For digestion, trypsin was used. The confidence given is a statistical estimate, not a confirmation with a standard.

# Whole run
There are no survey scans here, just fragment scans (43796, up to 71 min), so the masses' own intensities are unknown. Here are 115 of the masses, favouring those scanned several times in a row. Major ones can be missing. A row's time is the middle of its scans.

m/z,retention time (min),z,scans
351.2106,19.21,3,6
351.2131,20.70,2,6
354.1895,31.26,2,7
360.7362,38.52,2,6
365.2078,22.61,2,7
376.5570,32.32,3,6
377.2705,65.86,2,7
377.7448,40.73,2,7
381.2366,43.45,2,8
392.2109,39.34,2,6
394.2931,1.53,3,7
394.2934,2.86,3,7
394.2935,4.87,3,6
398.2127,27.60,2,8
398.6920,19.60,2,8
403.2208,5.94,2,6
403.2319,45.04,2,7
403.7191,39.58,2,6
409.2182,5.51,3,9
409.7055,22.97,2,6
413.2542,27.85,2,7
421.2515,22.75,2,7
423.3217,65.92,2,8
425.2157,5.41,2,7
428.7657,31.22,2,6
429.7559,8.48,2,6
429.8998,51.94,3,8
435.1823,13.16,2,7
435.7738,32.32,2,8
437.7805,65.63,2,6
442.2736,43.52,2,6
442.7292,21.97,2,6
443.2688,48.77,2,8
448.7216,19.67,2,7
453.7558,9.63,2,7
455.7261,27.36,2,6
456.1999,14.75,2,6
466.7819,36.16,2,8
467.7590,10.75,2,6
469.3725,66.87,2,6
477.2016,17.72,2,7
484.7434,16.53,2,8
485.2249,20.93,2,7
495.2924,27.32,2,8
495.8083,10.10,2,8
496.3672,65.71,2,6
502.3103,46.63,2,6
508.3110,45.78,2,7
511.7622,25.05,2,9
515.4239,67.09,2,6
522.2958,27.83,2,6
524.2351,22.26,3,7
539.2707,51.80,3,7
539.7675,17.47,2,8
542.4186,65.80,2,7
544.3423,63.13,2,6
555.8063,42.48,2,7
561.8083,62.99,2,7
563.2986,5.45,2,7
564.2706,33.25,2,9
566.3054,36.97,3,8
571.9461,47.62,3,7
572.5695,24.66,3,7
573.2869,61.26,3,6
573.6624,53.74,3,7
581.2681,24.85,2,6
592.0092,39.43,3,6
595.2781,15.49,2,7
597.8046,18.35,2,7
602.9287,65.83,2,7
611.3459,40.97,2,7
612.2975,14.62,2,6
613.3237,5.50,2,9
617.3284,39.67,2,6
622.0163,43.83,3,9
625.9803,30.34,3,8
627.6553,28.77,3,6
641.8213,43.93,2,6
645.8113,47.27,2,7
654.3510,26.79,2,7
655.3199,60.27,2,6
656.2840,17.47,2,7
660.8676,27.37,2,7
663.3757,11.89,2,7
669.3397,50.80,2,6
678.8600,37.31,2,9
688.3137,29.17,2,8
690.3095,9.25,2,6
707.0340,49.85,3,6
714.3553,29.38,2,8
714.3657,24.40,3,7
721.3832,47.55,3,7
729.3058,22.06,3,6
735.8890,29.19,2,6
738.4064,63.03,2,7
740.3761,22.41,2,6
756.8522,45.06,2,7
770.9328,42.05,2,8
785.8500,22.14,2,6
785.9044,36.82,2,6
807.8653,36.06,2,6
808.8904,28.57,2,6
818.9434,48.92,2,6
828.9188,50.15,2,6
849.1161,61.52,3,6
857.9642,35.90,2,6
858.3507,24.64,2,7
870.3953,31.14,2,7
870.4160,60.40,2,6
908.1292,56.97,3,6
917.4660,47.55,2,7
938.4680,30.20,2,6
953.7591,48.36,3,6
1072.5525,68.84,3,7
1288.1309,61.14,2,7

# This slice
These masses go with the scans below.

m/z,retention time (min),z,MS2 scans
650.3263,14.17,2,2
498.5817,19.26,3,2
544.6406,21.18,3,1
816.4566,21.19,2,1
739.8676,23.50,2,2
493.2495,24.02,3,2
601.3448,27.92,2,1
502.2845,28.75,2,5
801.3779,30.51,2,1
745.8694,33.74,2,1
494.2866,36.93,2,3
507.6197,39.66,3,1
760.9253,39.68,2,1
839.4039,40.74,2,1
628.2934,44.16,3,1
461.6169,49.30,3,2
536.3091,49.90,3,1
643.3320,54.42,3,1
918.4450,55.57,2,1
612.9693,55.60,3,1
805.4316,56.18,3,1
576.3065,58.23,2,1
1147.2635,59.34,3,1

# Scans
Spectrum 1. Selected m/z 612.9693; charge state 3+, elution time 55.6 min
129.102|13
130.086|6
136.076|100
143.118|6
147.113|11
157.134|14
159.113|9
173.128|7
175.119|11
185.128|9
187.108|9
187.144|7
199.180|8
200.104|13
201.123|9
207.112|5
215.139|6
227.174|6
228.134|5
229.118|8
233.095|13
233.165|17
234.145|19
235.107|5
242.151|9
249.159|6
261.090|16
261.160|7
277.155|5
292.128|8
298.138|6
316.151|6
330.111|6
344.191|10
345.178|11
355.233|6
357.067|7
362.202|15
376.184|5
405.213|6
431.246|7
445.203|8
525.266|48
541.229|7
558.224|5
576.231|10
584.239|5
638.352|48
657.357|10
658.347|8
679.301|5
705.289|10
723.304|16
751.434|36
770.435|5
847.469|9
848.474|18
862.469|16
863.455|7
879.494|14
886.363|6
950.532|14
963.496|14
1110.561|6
Peptide matches:
  MESVEFYAQLLYQSK picked at isotope +1 (99%)
Matched peaks: 136.08 imm Y | 525.27 y4 | 638.35 y5 | 751.43 y6 | 234.15 y2 | 862.47 y7-NH3 | 723.30 b6 | 261.09 b2 | 362.20 y3 | 879.49 y7 | 950.53 y8 | 129.10 y1-H2O | 200.10 int. AQ | 233.10 a2 | 147.11 y1 | 345.18 y3-NH3 | 576.23 b5 | 344.19 y3-H2O | 705.29 b6-H2O | 201.12 int. VE-CO | 187.11 int. SV | 159.11 int. SV-CO | 242.15 int. QL | 292.13 int. YQ | 199.18 int. LL-CO | 229.12 int. VE | 431.25 y7-H2O²⁺ | 249.16 int. LY-CO | 298.14 int. ESV-H2O | 316.15 int. ESV | 355.23 int. QLL | 886.36 b7 | 405.21 int. LYQ | 330.11 b3-H2O | 130.09 y1-NH3 | 227.17 int. LL | 558.22 b5-H2O | 277.16 int. LY | 235.11 int. YA | 376.18 int. VEF | 207.11 int. YA-CO

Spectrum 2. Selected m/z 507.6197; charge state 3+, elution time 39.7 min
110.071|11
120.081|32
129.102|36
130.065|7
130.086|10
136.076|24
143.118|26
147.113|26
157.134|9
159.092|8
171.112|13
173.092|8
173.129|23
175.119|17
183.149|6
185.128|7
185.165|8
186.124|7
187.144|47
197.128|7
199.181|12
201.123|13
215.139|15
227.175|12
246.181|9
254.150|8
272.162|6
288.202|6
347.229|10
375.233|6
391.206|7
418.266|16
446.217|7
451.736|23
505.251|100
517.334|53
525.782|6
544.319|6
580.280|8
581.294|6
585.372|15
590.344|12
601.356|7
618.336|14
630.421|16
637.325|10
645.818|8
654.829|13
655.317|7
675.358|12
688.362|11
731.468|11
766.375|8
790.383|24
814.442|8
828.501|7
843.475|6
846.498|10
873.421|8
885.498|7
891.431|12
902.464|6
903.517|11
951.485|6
Peptide matches:
  RYANIGDTIVATVK (99%)
Matched peaks: 505.25 b4 | 517.33 y5 | 187.14 int. TI-CO | 129.10 y1-H2O | 147.11 y1 | 143.12 int. IG-CO | 136.08 imm Y | 790.38 b7 | 418.27 y4 | 630.42 y6 | 215.14 int. TI | 618.34 b5 | 201.12 y4-NH3²⁺ | 171.11 int. IG | 590.34 a5 | 675.36 b6 | 891.43 b8 | 903.52 y9 | 731.47 y7 | 130.09 y1-NH3 | 347.23 y3 | 846.50 y8 | 246.18 y2 | 873.42 b8-H2O | 254.15 int. VAT-H2O | 173.09 int. AT | 391.21 b3 | 197.13 int. TI-H2O | 885.50 y9-H2O | 446.22 b8²⁺ | 272.16 int. VAT

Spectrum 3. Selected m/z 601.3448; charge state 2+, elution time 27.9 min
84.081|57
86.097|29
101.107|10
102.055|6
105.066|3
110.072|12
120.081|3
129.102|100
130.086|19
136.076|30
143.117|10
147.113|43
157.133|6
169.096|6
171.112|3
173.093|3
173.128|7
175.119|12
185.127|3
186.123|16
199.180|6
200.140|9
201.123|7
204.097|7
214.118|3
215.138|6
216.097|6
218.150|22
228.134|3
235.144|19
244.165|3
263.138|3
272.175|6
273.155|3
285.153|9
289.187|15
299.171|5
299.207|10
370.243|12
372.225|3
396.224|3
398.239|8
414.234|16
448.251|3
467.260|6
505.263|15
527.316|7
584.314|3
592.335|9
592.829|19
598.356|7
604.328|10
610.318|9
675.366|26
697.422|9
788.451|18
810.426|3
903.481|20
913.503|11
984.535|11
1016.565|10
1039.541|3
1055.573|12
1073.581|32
Peptide matches:
  KGIDLAVSEAAK (99%)
Matched peaks: 129.10 y1-H2O | 84.08 imm K-NH3 | 147.11 y1 | 1073.58 y11 | 86.10 imm L/I | 675.37 y7 | 218.15 y2 | 903.48 y9 | 130.09 y1-NH3 | 592.83 precursor-NH3²⁺ | 788.45 y8 | 414.23 b4 | 186.12 b2 | 505.26 y5 | 289.19 y3 | 1055.57 b11 | 984.54 b10 | 913.50 b9 | 1016.57 y10 | 299.21 b3 | 604.33 y6 | 101.11 a1 | 143.12 int. GI-CO | 200.14 y2-H2O | 697.42 b7 | 592.34 precursor-H2O²⁺ | 527.32 b5 | 598.36 b6 | 201.12 y2-NH3 | 169.10 b2-NH3 | 102.06 imm E | 157.13 int. LA-CO | 171.11 int. GI | 185.13 int. LA | 396.22 b4-H2O | 448.25 b9-H2O²⁺

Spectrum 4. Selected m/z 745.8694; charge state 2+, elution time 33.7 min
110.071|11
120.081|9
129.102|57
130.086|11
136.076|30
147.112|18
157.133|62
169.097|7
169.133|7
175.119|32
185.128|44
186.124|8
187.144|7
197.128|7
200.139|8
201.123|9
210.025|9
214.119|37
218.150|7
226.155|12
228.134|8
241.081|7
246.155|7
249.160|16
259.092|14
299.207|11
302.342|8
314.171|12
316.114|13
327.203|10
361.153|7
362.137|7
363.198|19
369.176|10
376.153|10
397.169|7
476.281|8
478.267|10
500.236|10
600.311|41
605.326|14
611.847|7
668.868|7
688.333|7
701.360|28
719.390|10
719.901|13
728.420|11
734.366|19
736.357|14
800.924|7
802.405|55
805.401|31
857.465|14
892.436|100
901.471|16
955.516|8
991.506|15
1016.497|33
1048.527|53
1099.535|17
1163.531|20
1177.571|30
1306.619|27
Peptide matches:
  AIEEGVSAEEISTR (99%)
Matched peaks: 892.44 y8 | 157.13 a2 | 1048.53 y10 | 185.13 b2 | 175.12 y1 | 805.40 y7 | 1177.57 y11 | 1306.62 y12 | 734.37 y6 | 363.20 y3 | 991.51 y9 | 605.33 y5 | 259.09 int. EE | 316.11 int. EEG | 314.17 b3 | 500.24 b5 | 201.12 int. IS | 476.28 y4 | 241.08 int. EE-H2O

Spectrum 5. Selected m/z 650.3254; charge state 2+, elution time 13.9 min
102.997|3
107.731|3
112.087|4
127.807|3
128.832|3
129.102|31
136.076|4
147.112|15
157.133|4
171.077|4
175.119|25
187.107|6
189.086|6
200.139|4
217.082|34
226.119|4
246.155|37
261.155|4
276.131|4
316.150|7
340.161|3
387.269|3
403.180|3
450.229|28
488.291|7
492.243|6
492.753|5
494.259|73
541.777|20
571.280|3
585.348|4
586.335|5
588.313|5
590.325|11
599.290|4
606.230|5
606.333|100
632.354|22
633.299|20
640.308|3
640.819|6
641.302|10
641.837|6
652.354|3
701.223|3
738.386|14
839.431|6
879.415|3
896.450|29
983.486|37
Peptide matches: not identified

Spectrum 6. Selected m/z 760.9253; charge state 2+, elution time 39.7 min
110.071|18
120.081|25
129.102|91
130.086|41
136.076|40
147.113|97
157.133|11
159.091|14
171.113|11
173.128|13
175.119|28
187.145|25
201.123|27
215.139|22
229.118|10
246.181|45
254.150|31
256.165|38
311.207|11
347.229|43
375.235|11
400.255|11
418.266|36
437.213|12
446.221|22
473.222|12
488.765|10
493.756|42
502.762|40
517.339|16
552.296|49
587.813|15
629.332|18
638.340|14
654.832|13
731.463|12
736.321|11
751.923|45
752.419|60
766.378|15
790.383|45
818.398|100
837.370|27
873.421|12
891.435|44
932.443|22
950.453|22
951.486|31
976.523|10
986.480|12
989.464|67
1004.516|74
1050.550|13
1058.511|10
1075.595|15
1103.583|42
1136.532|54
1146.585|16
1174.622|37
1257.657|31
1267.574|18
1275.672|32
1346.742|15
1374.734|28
The same neutral mass as scan 2, at another charge and at about the same time. Recurring here: that scan's b8, b8²⁺, y1, y2, y3, y4, y5 and y7.
Peptide matches:
  RYANIGDTIVATVK (99%)
Matched peaks: 147.11 y1 | 129.10 y1-H2O | 1004.52 b9 | 752.42 precursor-NH3²⁺ | 552.30 b10²⁺ | 790.38 b7 | 751.92 precursor-H2O²⁺ | 246.18 y2 | 891.44 b8 | 347.23 y3 | 493.76 b9-H2O²⁺ | 1103.58 b10 | 130.09 y1-NH3 | 136.08 imm Y | 502.76 b9²⁺ | 1174.62 b11 | 418.27 y4 | 1275.67 b12 | 1257.66 b12-H2O | 1374.73 b13 | 201.12 int. TV | 187.15 int. TI-CO | 446.22 b8²⁺ | 215.14 int. TI | 629.33 b12-H2O²⁺ | 517.34 y5 | 587.81 b11²⁺ | 1346.74 y13-H2O | 1075.60 a10 | 638.34 b12²⁺ | 173.13 int. TV-CO | 437.21 b8-H2O²⁺ | 873.42 b8-H2O | 731.46 y7 | 171.11 int. IG | 400.26 y4-H2O | 976.52 a9

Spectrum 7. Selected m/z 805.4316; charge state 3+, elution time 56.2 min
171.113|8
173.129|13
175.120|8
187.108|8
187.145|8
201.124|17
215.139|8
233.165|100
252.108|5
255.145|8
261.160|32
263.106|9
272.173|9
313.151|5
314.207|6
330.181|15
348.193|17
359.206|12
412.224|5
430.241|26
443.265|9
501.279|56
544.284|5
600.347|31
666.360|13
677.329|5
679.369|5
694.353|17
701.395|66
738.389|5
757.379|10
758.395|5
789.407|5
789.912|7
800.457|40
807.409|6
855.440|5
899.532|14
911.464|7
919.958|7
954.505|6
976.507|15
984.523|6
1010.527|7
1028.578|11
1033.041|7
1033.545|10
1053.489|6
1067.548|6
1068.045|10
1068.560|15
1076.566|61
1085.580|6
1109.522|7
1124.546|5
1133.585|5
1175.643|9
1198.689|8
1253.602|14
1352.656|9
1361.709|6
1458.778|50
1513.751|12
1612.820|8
Peptide matches:
  FISLLENHPWFEVVTVAASPR picked at isotope +2 (99%)
Matched peaks: 233.17 a2 | 701.40 y7 | 1076.57 y19²⁺ | 501.28 y5 | 1458.78 y13 | 800.46 y8 | 261.16 b2 | 600.35 y6 | 430.24 y4 | 348.19 b3 | 201.12 int. IS | 330.18 b3-H2O | 976.51 y17²⁺ | 899.53 y9 | 173.13 int. IS-CO | 1513.75 b12 | 359.21 y3 | 1028.58 y10 | 1068.05 y19-NH3²⁺ | 1033.55 b9-H2O | 757.38 b12²⁺ | 443.27 b4-H2O | 1175.64 y11 | 272.17 y2 | 175.12 y1 | 1612.82 b13 | 255.15 y2-NH3 | 171.11 int. VA | 919.96 y16²⁺ | 789.91 y14-NH3²⁺ | 1033.04 y18²⁺ | 954.51 b8 | 314.21 int. ISL | 252.11 int. NH | 855.44 y15²⁺

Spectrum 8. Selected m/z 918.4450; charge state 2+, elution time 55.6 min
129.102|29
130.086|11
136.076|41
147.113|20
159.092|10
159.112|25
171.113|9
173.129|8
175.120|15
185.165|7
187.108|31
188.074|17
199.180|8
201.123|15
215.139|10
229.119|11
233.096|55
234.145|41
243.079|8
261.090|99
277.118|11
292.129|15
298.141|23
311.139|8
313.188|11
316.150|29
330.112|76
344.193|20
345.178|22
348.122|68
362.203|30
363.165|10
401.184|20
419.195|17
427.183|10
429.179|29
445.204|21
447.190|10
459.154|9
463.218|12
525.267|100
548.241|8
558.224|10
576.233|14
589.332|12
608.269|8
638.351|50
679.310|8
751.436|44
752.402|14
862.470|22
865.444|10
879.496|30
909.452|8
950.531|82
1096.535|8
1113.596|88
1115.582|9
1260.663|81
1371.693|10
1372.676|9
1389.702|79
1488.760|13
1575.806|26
Peptide matches:
  MESVEFYAQLLYQSK (99%)
Matched peaks: 525.27 y4 | 261.09 b2 | 1113.60 y9 | 950.53 y8 | 1260.66 y10 | 1389.70 y11 | 330.11 b3-H2O | 348.12 b3 | 233.10 a2 | 638.35 y5 | 751.44 y6 | 234.15 y2 | 136.08 imm Y | 187.11 int. SV | 362.20 y3 | 879.50 y7 | 129.10 y1-H2O | 429.18 b4-H2O | 316.15 int. ESV | 1575.81 y13 | 159.11 int. SV-CO | 298.14 int. ESV-H2O | 862.47 y7-NH3 | 345.18 y3-NH3 | 147.11 y1 | 344.19 y3-H2O | 419.20 a4 | 201.12 int. VE-CO | 292.13 int. YQ | 576.23 b5 | 463.22 int. SVEF | 277.12 int. EF | 229.12 int. VE | 313.19 int. AQL | 130.09 y1-NH3 | 558.22 b5-H2O | 447.19 b4 | 1371.69 y11-H2O | 363.17 int. YAQ | 1372.68 y11-NH3 | 243.08 b2-H2O | 548.24 a5 | 311.14 int. FY

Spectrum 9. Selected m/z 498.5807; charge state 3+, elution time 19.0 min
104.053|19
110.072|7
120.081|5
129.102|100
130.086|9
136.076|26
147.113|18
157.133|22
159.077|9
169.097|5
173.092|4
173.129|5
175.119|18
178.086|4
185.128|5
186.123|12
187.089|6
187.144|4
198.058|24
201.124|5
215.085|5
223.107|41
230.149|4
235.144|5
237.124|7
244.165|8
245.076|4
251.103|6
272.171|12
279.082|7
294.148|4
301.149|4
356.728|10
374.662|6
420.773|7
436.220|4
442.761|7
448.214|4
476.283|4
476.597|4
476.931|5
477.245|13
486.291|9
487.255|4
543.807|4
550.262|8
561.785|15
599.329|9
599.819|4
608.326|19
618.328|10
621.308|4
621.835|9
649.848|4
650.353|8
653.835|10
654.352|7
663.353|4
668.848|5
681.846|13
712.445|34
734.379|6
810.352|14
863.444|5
Peptide matches:
  MM(+15.99)EDMKPQALKR (95%)
  M(+15.99)MEDMKPQALKR (5%)
Matched peaks, assuming the first: 712.45 y6 | 608.33 y10²⁺ | 104.05 imm M | 175.12 y1 | 681.85 y11²⁺ | 477.25 precursor-CH4SO³⁺ | 356.73 y6²⁺ | 486.29 y8²⁺ | 599.33 y10-H2O²⁺ | 279.08 b2 | 420.77 y7²⁺ | 215.09 b2-CH4SO | 649.85 y11-CH4SO²⁺ | 599.82 y10-NH3²⁺ | 543.81 y9²⁺

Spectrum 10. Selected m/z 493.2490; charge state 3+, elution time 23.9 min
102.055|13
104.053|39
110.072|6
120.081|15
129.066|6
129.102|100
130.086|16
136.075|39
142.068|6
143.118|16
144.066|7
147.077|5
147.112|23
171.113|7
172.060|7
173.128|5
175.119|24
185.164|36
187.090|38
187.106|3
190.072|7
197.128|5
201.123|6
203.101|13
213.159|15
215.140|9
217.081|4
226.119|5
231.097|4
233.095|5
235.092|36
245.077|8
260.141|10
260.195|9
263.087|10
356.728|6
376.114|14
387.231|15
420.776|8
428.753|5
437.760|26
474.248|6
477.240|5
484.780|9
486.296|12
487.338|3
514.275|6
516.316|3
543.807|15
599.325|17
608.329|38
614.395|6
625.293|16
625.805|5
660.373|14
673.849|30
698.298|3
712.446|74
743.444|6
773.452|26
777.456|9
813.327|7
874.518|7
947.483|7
Relative to scan 9, the neutral mass is about 16.00 Da lighter. Recurring here: that scan's y1, y6, y6²⁺, y7²⁺, y8²⁺, y9²⁺ and y10²⁺. Shifted by that mass, divided by the ion's charge: that scan's b2 to 263.09, y11²⁺ to 673.85.
Peptide matches:
  MMEDMKPQALKR (99%)
Matched peaks: 712.45 y6 | 104.05 imm M | 608.33 y10²⁺ | 235.09 a2 | 673.85 y11²⁺ | 175.12 y1 | 599.33 y10-H2O²⁺ | 543.81 y9²⁺ | 376.11 int. MED | 102.06 imm E | 486.30 y8²⁺ | 263.09 b2 | 245.08 b2-H2O | 420.78 y7²⁺ | 356.73 y6²⁺ | 487.34 y4

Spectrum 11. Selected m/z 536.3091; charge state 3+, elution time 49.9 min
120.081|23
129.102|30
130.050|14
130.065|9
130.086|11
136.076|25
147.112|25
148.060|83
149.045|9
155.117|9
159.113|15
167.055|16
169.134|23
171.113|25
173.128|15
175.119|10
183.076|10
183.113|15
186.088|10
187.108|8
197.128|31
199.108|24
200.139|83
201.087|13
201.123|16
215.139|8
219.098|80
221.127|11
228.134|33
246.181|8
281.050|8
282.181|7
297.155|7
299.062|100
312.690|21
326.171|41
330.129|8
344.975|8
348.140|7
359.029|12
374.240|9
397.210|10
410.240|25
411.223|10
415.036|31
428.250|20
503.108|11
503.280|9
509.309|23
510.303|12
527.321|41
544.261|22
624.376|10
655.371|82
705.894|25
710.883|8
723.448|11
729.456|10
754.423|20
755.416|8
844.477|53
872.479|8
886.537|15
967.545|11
Peptide matches: no confident match

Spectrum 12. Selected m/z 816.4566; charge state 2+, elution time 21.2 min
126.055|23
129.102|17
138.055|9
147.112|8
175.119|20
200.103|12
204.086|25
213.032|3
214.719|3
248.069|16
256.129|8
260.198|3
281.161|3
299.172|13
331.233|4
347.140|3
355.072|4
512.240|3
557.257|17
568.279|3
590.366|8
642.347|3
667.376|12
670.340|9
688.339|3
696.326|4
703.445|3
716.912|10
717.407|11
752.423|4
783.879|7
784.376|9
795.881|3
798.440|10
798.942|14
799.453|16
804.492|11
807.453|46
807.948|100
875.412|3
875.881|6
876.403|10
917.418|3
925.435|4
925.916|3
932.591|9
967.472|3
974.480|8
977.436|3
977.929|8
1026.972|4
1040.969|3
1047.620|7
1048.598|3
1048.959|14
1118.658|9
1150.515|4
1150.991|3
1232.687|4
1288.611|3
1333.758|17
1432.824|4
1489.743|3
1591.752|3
Peptide matches:
  QAVTNADKTISSIKR (99%)
Matched peaks: 807.95 precursor-NH3²⁺ | 807.45 precursor-H2O²⁺ | 175.12 y1 | 1333.76 y12 | 299.17 b3 | 200.10 b2 | 667.38 y12²⁺ | 804.49 y7 | 717.41 y13²⁺ iso1 | 716.91 y13²⁺ | 932.59 y8 | 1118.66 y10 | 590.37 y5 | 1047.62 y9 | 1232.69 y11 | 752.42 y14²⁺ | 1432.82 y13 | 703.45 y6 | 568.28 b6-NH3 | 281.16 b3-H2O

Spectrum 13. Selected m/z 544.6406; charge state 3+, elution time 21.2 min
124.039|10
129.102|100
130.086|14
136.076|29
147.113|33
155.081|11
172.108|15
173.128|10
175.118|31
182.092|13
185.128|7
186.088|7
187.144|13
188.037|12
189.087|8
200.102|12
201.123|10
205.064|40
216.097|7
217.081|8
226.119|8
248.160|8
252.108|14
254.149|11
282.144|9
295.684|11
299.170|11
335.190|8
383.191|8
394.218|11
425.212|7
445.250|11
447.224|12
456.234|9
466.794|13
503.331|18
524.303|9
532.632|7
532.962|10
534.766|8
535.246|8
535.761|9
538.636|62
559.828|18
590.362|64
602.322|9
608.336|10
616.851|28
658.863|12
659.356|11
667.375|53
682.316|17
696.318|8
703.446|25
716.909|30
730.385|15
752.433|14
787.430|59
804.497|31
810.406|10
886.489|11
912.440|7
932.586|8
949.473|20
The same neutral mass as scan 12, in a different charge state and at about the same time. Recurring here: that scan's y1, y5, y6, y7, y8, y12²⁺, y13²⁺ and y14²⁺.
Peptide matches:
  QAVTNADKTISSIKR (99%)
Matched peaks: 590.36 y5 | 538.64 precursor-H2O³⁺ | 667.38 y12²⁺ | 175.12 y1 | 804.50 y7 | 716.91 y13²⁺ | 616.85 y11²⁺ | 703.45 y6 | 503.33 y4 | 559.83 y10²⁺ | 682.32 b7-H2O | 172.11 a2 | 752.43 y14²⁺ | 182.09 b2-H2O | 466.79 y8²⁺ | 200.10 b2 | 658.86 y12-NH3²⁺ | 445.25 y12³⁺ | 299.17 b3 | 295.68 y5²⁺ | 810.41 b8-H2O | 201.12 int. VT | 173.13 int. VT-CO | 608.34 y11-NH3²⁺ | 456.23 b9-H2O²⁺ | 282.14 b3-NH3 | 932.59 y8 | 383.19 b4-NH3 | 912.44 b9-NH3 | 186.09 int. NA | 216.10 int. TN

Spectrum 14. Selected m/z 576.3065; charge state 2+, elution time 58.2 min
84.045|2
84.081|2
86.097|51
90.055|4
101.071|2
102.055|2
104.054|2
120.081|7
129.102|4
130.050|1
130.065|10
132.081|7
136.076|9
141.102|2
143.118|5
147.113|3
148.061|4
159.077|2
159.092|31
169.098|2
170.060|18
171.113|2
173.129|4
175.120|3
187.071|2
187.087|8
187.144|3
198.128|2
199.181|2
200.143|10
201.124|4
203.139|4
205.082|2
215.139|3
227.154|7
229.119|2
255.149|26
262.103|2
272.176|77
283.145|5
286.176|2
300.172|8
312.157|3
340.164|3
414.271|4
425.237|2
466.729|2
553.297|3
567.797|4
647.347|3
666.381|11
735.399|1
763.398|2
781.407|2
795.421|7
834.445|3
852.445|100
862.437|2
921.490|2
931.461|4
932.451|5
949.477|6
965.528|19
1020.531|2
Peptide matches: no confident match

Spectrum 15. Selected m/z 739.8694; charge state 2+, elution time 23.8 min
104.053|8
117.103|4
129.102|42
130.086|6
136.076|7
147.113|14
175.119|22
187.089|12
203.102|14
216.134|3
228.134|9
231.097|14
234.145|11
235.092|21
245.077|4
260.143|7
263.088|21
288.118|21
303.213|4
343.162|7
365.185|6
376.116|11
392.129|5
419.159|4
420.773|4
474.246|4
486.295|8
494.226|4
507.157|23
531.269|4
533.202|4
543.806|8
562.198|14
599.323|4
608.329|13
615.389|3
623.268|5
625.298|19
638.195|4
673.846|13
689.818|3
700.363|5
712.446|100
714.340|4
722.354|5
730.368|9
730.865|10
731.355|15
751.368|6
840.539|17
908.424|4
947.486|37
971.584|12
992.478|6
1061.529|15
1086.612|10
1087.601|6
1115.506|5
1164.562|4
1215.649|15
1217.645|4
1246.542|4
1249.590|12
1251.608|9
Peptide matches:
  MMEDMKPQALKR picked at isotope +1 (99%)
Matched peaks: 712.45 y6 | 507.16 b4 | 175.12 y1 | 235.09 a2 | 263.09 b2 | 840.54 y7 | 1215.65 y10 | 673.85 y11²⁺ | 608.33 y10²⁺ | 971.58 y8 | 376.12 int. MED | 730.87 precursor-H2O²⁺ iso1 | 1086.61 y9 | 730.37 precursor-H2O²⁺ | 486.30 y8²⁺ | 543.81 y9²⁺ | 104.05 imm M | 260.14 int. MK | 392.13 b3 | 638.20 b5 | 599.32 y10-H2O²⁺ | 303.21 y2 | 245.08 b2-H2O | 420.77 y7²⁺ | 615.39 y5

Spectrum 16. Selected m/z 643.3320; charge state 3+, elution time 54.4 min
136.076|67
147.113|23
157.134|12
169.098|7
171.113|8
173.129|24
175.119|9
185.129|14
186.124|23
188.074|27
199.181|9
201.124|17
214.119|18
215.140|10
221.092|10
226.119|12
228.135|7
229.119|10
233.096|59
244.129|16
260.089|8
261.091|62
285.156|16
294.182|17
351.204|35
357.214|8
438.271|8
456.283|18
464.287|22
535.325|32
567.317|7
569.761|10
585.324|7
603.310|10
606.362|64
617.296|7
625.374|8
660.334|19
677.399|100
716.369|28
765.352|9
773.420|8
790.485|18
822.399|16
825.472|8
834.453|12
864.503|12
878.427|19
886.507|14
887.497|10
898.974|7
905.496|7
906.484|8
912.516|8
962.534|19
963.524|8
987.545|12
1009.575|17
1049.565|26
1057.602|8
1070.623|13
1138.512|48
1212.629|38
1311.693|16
Peptide matches:
  MELDKVYSGDIAAAIGFK (99%)
Matched peaks: 677.40 y7 | 136.08 imm Y | 606.36 y6 | 261.09 b2 | 233.10 a2 | 1138.51 b10 | 1212.63 y12 | 351.20 y3 | 535.33 y5 | 716.37 b6 | 1049.57 y11 | 147.11 y1 | 464.29 y4 | 962.53 y10 | 790.49 y8 | 456.28 int. LDKV | 214.12 int. AAA | 294.18 y2 | 201.12 int. LD-CO | 244.13 int. DK | 1311.69 y13 | 185.13 int. IA | 157.13 int. IA-CO | 834.45 y16²⁺ | 887.50 y9-H2O | 229.12 int. LD | 569.76 b10²⁺ | 357.21 int. LDK | 260.09 int. SGD | 171.11 int. IG | 617.30 b5 | 898.97 y17²⁺

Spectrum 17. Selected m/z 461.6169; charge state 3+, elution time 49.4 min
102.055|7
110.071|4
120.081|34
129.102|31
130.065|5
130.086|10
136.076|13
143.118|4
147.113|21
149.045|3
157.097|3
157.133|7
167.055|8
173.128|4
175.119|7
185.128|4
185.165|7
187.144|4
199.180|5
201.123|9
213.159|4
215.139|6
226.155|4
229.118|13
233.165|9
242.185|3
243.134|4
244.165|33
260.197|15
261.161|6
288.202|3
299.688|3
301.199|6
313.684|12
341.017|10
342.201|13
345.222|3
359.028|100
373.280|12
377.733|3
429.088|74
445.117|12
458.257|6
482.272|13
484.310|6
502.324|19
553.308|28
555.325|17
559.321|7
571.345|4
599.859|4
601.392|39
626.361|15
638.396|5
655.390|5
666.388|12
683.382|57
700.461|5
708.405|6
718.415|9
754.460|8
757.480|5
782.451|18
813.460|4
Peptide matches:
  LLDGVAGRVLELK (70%)
Matched peaks: 601.39 y5 | 129.10 y1-H2O | 147.11 y1 | 502.32 y4 | 782.45 b8 | 260.20 y2 | 342.20 b3 | 130.09 y1-NH3 | 754.46 a8 | 102.06 imm E | 484.31 y4-H2O | 301.20 y5²⁺ | 199.18 a2 | 242.19 y2-H2O
Probable co-eluting peptide: RLPDAIFIVDPK (3+), giving 244.17 y2 | 482.27 b4 | 553.31 b5 | 571.35 y5 | 666.39 b6 | 718.42 y6 | 813.46 b7

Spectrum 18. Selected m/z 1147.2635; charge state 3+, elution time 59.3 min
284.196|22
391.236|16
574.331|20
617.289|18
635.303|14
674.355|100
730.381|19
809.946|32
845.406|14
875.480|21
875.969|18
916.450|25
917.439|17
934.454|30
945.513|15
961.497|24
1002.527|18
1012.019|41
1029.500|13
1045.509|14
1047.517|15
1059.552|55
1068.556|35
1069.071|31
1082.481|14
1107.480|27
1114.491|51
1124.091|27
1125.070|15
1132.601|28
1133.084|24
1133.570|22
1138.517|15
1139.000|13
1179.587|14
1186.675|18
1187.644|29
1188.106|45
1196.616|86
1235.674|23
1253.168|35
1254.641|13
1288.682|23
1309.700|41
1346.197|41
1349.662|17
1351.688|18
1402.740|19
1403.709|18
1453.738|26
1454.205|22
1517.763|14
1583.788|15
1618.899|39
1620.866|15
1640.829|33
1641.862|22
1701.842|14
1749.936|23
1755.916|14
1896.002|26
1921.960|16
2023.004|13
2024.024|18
Peptide matches:
  GLSFETLDAIQKLTGDMPLVLHGGTGIPADMIK picked at isotope +1 (90%)
Matched peaks: 674.36 y6 | 1196.62 y12 | 1059.55 y11 | 1188.11 y23-NH3²⁺ | 1346.20 y26²⁺ | 1309.70 y13 | 1012.02 y20²⁺ | 1618.90 y16 | 1253.17 y24²⁺ | 1068.56 y21²⁺ | 809.95 y16²⁺ | 934.45 b9 | 1187.64 y23-H2O²⁺ | 1132.60 y22²⁺ | 1124.09 y22-NH3²⁺ | 916.45 b9-H2O | 961.50 y19²⁺ | 1288.68 y25²⁺ | 1749.94 y17 | 875.48 y17²⁺ | 1402.74 y27²⁺ | 730.38 b7-H2O | 2024.02 y20 iso1 | 617.29 b6-H2O | 1002.53 y10 | 391.24 y3 | 1921.96 y19 | 945.51 y9 | 1047.52 b10 | 635.30 b6 | 1179.59 y12-NH3 | 845.41 b8-H2O | 2023.00 y20

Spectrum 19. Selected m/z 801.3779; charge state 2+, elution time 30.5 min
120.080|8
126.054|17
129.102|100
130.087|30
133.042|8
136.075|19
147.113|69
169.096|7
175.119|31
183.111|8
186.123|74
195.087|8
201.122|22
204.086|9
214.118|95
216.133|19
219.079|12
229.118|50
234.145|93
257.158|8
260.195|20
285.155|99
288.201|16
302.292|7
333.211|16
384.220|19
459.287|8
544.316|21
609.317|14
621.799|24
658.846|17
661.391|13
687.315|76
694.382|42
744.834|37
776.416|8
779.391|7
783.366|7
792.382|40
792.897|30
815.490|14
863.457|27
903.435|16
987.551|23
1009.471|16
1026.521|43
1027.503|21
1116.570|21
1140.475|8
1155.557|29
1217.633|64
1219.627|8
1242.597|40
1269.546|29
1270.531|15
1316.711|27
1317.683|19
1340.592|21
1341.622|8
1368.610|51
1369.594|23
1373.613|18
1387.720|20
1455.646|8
Peptide matches:
  LDMSEYSDRTAVSK (99%)
Matched peaks: 129.10 y1-H2O | 234.15 y2 | 687.32 y12²⁺ | 147.11 y1 | 1368.61 b12 | 229.12 b2 | 1026.52 y9 | 792.38 precursor-H2O²⁺ | 1242.60 y11 | 744.83 y13²⁺ | 130.09 y1-NH3 | 1269.55 b11 | 1155.56 y10 | 863.46 y8 | 621.80 y11²⁺ | 201.12 a2 | 136.08 imm Y | 216.13 y2-H2O | 1373.61 y12 | 333.21 y3 | 661.39 y6 | 219.08 int. MS | 776.42 y7 | 1455.65 b13

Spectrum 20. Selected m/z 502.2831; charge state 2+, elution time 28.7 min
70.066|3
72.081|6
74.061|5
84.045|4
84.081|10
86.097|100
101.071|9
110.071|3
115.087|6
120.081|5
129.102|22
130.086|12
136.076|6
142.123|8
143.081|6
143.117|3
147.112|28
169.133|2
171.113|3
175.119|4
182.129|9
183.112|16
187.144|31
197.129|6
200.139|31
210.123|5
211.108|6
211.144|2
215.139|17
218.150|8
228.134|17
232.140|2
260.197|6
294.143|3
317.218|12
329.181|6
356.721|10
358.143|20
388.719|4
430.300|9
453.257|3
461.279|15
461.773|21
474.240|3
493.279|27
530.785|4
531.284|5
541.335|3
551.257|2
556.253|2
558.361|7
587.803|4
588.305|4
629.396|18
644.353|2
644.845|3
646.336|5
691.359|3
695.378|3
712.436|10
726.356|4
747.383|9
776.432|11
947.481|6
Peptide matches:
  QVM(+15.99)AQLGLK (99%)
Matched peaks: 86.10 imm L/I | 200.14 a2 | 147.11 y1 | 493.28 precursor-H2O²⁺ | 129.10 y1-H2O | 358.14 b3-NH3 | 629.40 y6 | 228.13 b2 | 130.09 y1-NH3 | 317.22 y3 | 776.43 y7 | 84.08 imm K-NH3 | 356.72 y7-CH4SO²⁺ | 712.44 y7-CH4SO | 430.30 y4 | 101.07 a1 | 558.36 y5 | 211.11 b2-NH3 | 72.08 imm V | 260.20 y2 | 210.12 b2-H2O | 388.72 y7²⁺ | 726.36 b7-H2O | 84.05 imm Q-NH3 | 143.12 int. LG-CO | 171.11 int. LG | 541.34 y5-NH3 | 556.25 b5-H2O

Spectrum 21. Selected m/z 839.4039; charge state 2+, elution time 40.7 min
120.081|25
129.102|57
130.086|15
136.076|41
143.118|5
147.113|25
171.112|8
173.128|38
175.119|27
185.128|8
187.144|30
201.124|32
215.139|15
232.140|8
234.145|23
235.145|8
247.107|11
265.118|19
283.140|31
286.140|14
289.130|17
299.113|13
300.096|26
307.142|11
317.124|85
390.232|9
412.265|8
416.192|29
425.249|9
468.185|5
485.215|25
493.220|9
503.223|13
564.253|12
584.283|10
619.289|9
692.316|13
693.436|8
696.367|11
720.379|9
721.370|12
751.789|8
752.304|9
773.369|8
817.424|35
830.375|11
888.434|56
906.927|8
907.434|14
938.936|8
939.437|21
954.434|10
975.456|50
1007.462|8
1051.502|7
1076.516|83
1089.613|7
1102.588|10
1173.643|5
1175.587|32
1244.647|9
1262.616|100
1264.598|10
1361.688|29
Peptide matches:
  NW(+15.99)VSVTSPVQASAC(+57.02)R (75%)
Matched peaks: 1262.62 y12 | 317.12 b2 | 1076.52 y10 | 888.43 y8 | 975.46 y9 | 173.13 int. VT-CO | 201.12 int. VT | 1175.59 y11 | 416.19 b3 | 1361.69 y13 | 175.12 y1 | 300.10 b2-NH3 | 485.22 b4-H2O | 289.13 a2 | 286.14 int. TSP | 692.32 y6 | 299.11 b2-H2O | 503.22 b4 | 564.25 y5 | 584.28 b5-H2O | 493.22 y4 | 773.37 y7-H2O

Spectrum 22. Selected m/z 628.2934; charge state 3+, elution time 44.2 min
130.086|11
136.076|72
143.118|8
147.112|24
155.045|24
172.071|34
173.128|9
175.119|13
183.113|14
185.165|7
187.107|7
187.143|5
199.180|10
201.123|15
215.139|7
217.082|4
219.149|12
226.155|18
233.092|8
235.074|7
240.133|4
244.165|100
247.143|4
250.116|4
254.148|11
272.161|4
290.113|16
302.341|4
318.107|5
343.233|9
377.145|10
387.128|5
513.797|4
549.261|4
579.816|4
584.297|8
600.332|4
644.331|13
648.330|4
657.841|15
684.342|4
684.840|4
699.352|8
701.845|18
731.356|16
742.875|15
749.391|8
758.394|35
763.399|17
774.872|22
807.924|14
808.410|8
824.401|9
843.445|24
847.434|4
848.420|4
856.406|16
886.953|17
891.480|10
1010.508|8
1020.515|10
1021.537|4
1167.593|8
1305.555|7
Peptide matches:
  GNYSM(+15.99)FFEKYEQVPK (99%)
Matched peaks: 244.17 y2 | 136.08 imm Y | 172.07 b2 | 147.11 y1 | 155.05 b2-NH3 | 774.87 y12²⁺ | 226.16 y2-H2O | 763.40 y6 | 731.36 y11²⁺ | 856.41 y13²⁺ | 742.88 y12-CH4SO²⁺ | 657.84 y10²⁺ | 130.09 y1-NH3 | 891.48 y7 | 343.23 y3 | 824.40 y13-CH4SO²⁺ | 1167.59 y9 | 584.30 y9²⁺ | 235.07 int. SM(+15.99) | 318.11 b3-NH3 | 600.33 y5 | 549.26 int. KYEQ

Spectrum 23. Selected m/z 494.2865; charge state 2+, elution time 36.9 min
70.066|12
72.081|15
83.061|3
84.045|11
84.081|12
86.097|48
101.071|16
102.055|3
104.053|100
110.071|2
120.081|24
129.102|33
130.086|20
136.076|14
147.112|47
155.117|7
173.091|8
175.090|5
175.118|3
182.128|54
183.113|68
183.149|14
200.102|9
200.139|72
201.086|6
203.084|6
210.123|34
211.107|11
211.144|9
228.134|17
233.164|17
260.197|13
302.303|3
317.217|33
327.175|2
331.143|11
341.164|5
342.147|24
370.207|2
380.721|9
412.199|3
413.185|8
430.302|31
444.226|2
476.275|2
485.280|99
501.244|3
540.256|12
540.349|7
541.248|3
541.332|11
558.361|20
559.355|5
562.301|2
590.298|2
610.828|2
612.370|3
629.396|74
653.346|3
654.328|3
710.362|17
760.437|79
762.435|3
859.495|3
Against scan 20, the neutral mass is about 15.99 Da lighter. Recurring here: scan 20's b2, y1, y2, y3, y4, y5 and y6. Moved by the same mass, divided by the ion's charge: that scan's y7 to 760.44, y7²⁺ to 380.72.
Peptide matches:
  QVMAQLGLK (99%)
Matched peaks: 104.05 imm M | 485.28 precursor-H2O²⁺ | 760.44 y7 | 629.40 y6 | 200.14 a2 | 86.10 imm L/I | 147.11 y1 | 210.12 b2-H2O | 129.10 y1-H2O | 317.22 y3 | 430.30 y4 | 342.15 b3-NH3 | 558.36 y5 | 130.09 y1-NH3 | 228.13 b2 | 710.36 b7-H2O | 101.07 a1 | 72.08 imm V | 260.20 y2 | 540.26 b5-H2O | 84.08 imm K-NH3 | 331.14 int. MAQ | 541.33 y5-NH3 | 84.05 imm Q-NH3 | 211.11 b2-NH3 | 380.72 y7²⁺ | 200.10 int. AQ | 413.19 b4-NH3 | 203.08 int. MA | 175.09 int. MA-CO | 341.16 b3-H2O | 612.37 y6-NH3 | 412.20 b4-H2O | 653.35 b6-H2O | 654.33 b6-NH3 | 541.25 b5-NH3 | 370.21 int. AQLG | 444.23 int. MAQL

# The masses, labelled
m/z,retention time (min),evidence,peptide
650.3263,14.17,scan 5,unassigned
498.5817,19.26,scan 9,MM(+15.99)EDMKPQALKR (site uncertain)
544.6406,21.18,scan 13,QAVTNADKTISSIKR
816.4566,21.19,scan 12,QAVTNADKTISSIKR
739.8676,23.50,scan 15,MMEDMKPQALKR picked at isotope +1
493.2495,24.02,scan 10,MMEDMKPQALKR
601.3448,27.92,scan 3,KGIDLAVSEAAK
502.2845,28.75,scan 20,QVM(+15.99)AQLGLK
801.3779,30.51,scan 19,LDMSEYSDRTAVSK
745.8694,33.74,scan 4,AIEEGVSAEEISTR
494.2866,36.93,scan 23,QVMAQLGLK
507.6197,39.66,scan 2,RYANIGDTIVATVK
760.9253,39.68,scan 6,RYANIGDTIVATVK
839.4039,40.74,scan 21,NW(+15.99)VSVTSPVQASAC(+57.02)R (uncertain)
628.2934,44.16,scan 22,GNYSM(+15.99)FFEKYEQVPK
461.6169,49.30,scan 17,LLDGVAGRVLELK (uncertain)
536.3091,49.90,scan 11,unassigned
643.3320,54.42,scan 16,MELDKVYSGDIAAAIGFK
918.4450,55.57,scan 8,MESVEFYAQLLYQSK
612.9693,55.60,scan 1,MESVEFYAQLLYQSK picked at isotope +1
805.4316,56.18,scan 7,FISLLENHPWFEVVTVAASPR picked at isotope +2
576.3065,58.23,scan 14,unassigned
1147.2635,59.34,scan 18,GLSFETLDAIQKLTGDMPLVLHGGTGIPADMIK picked at isotope +1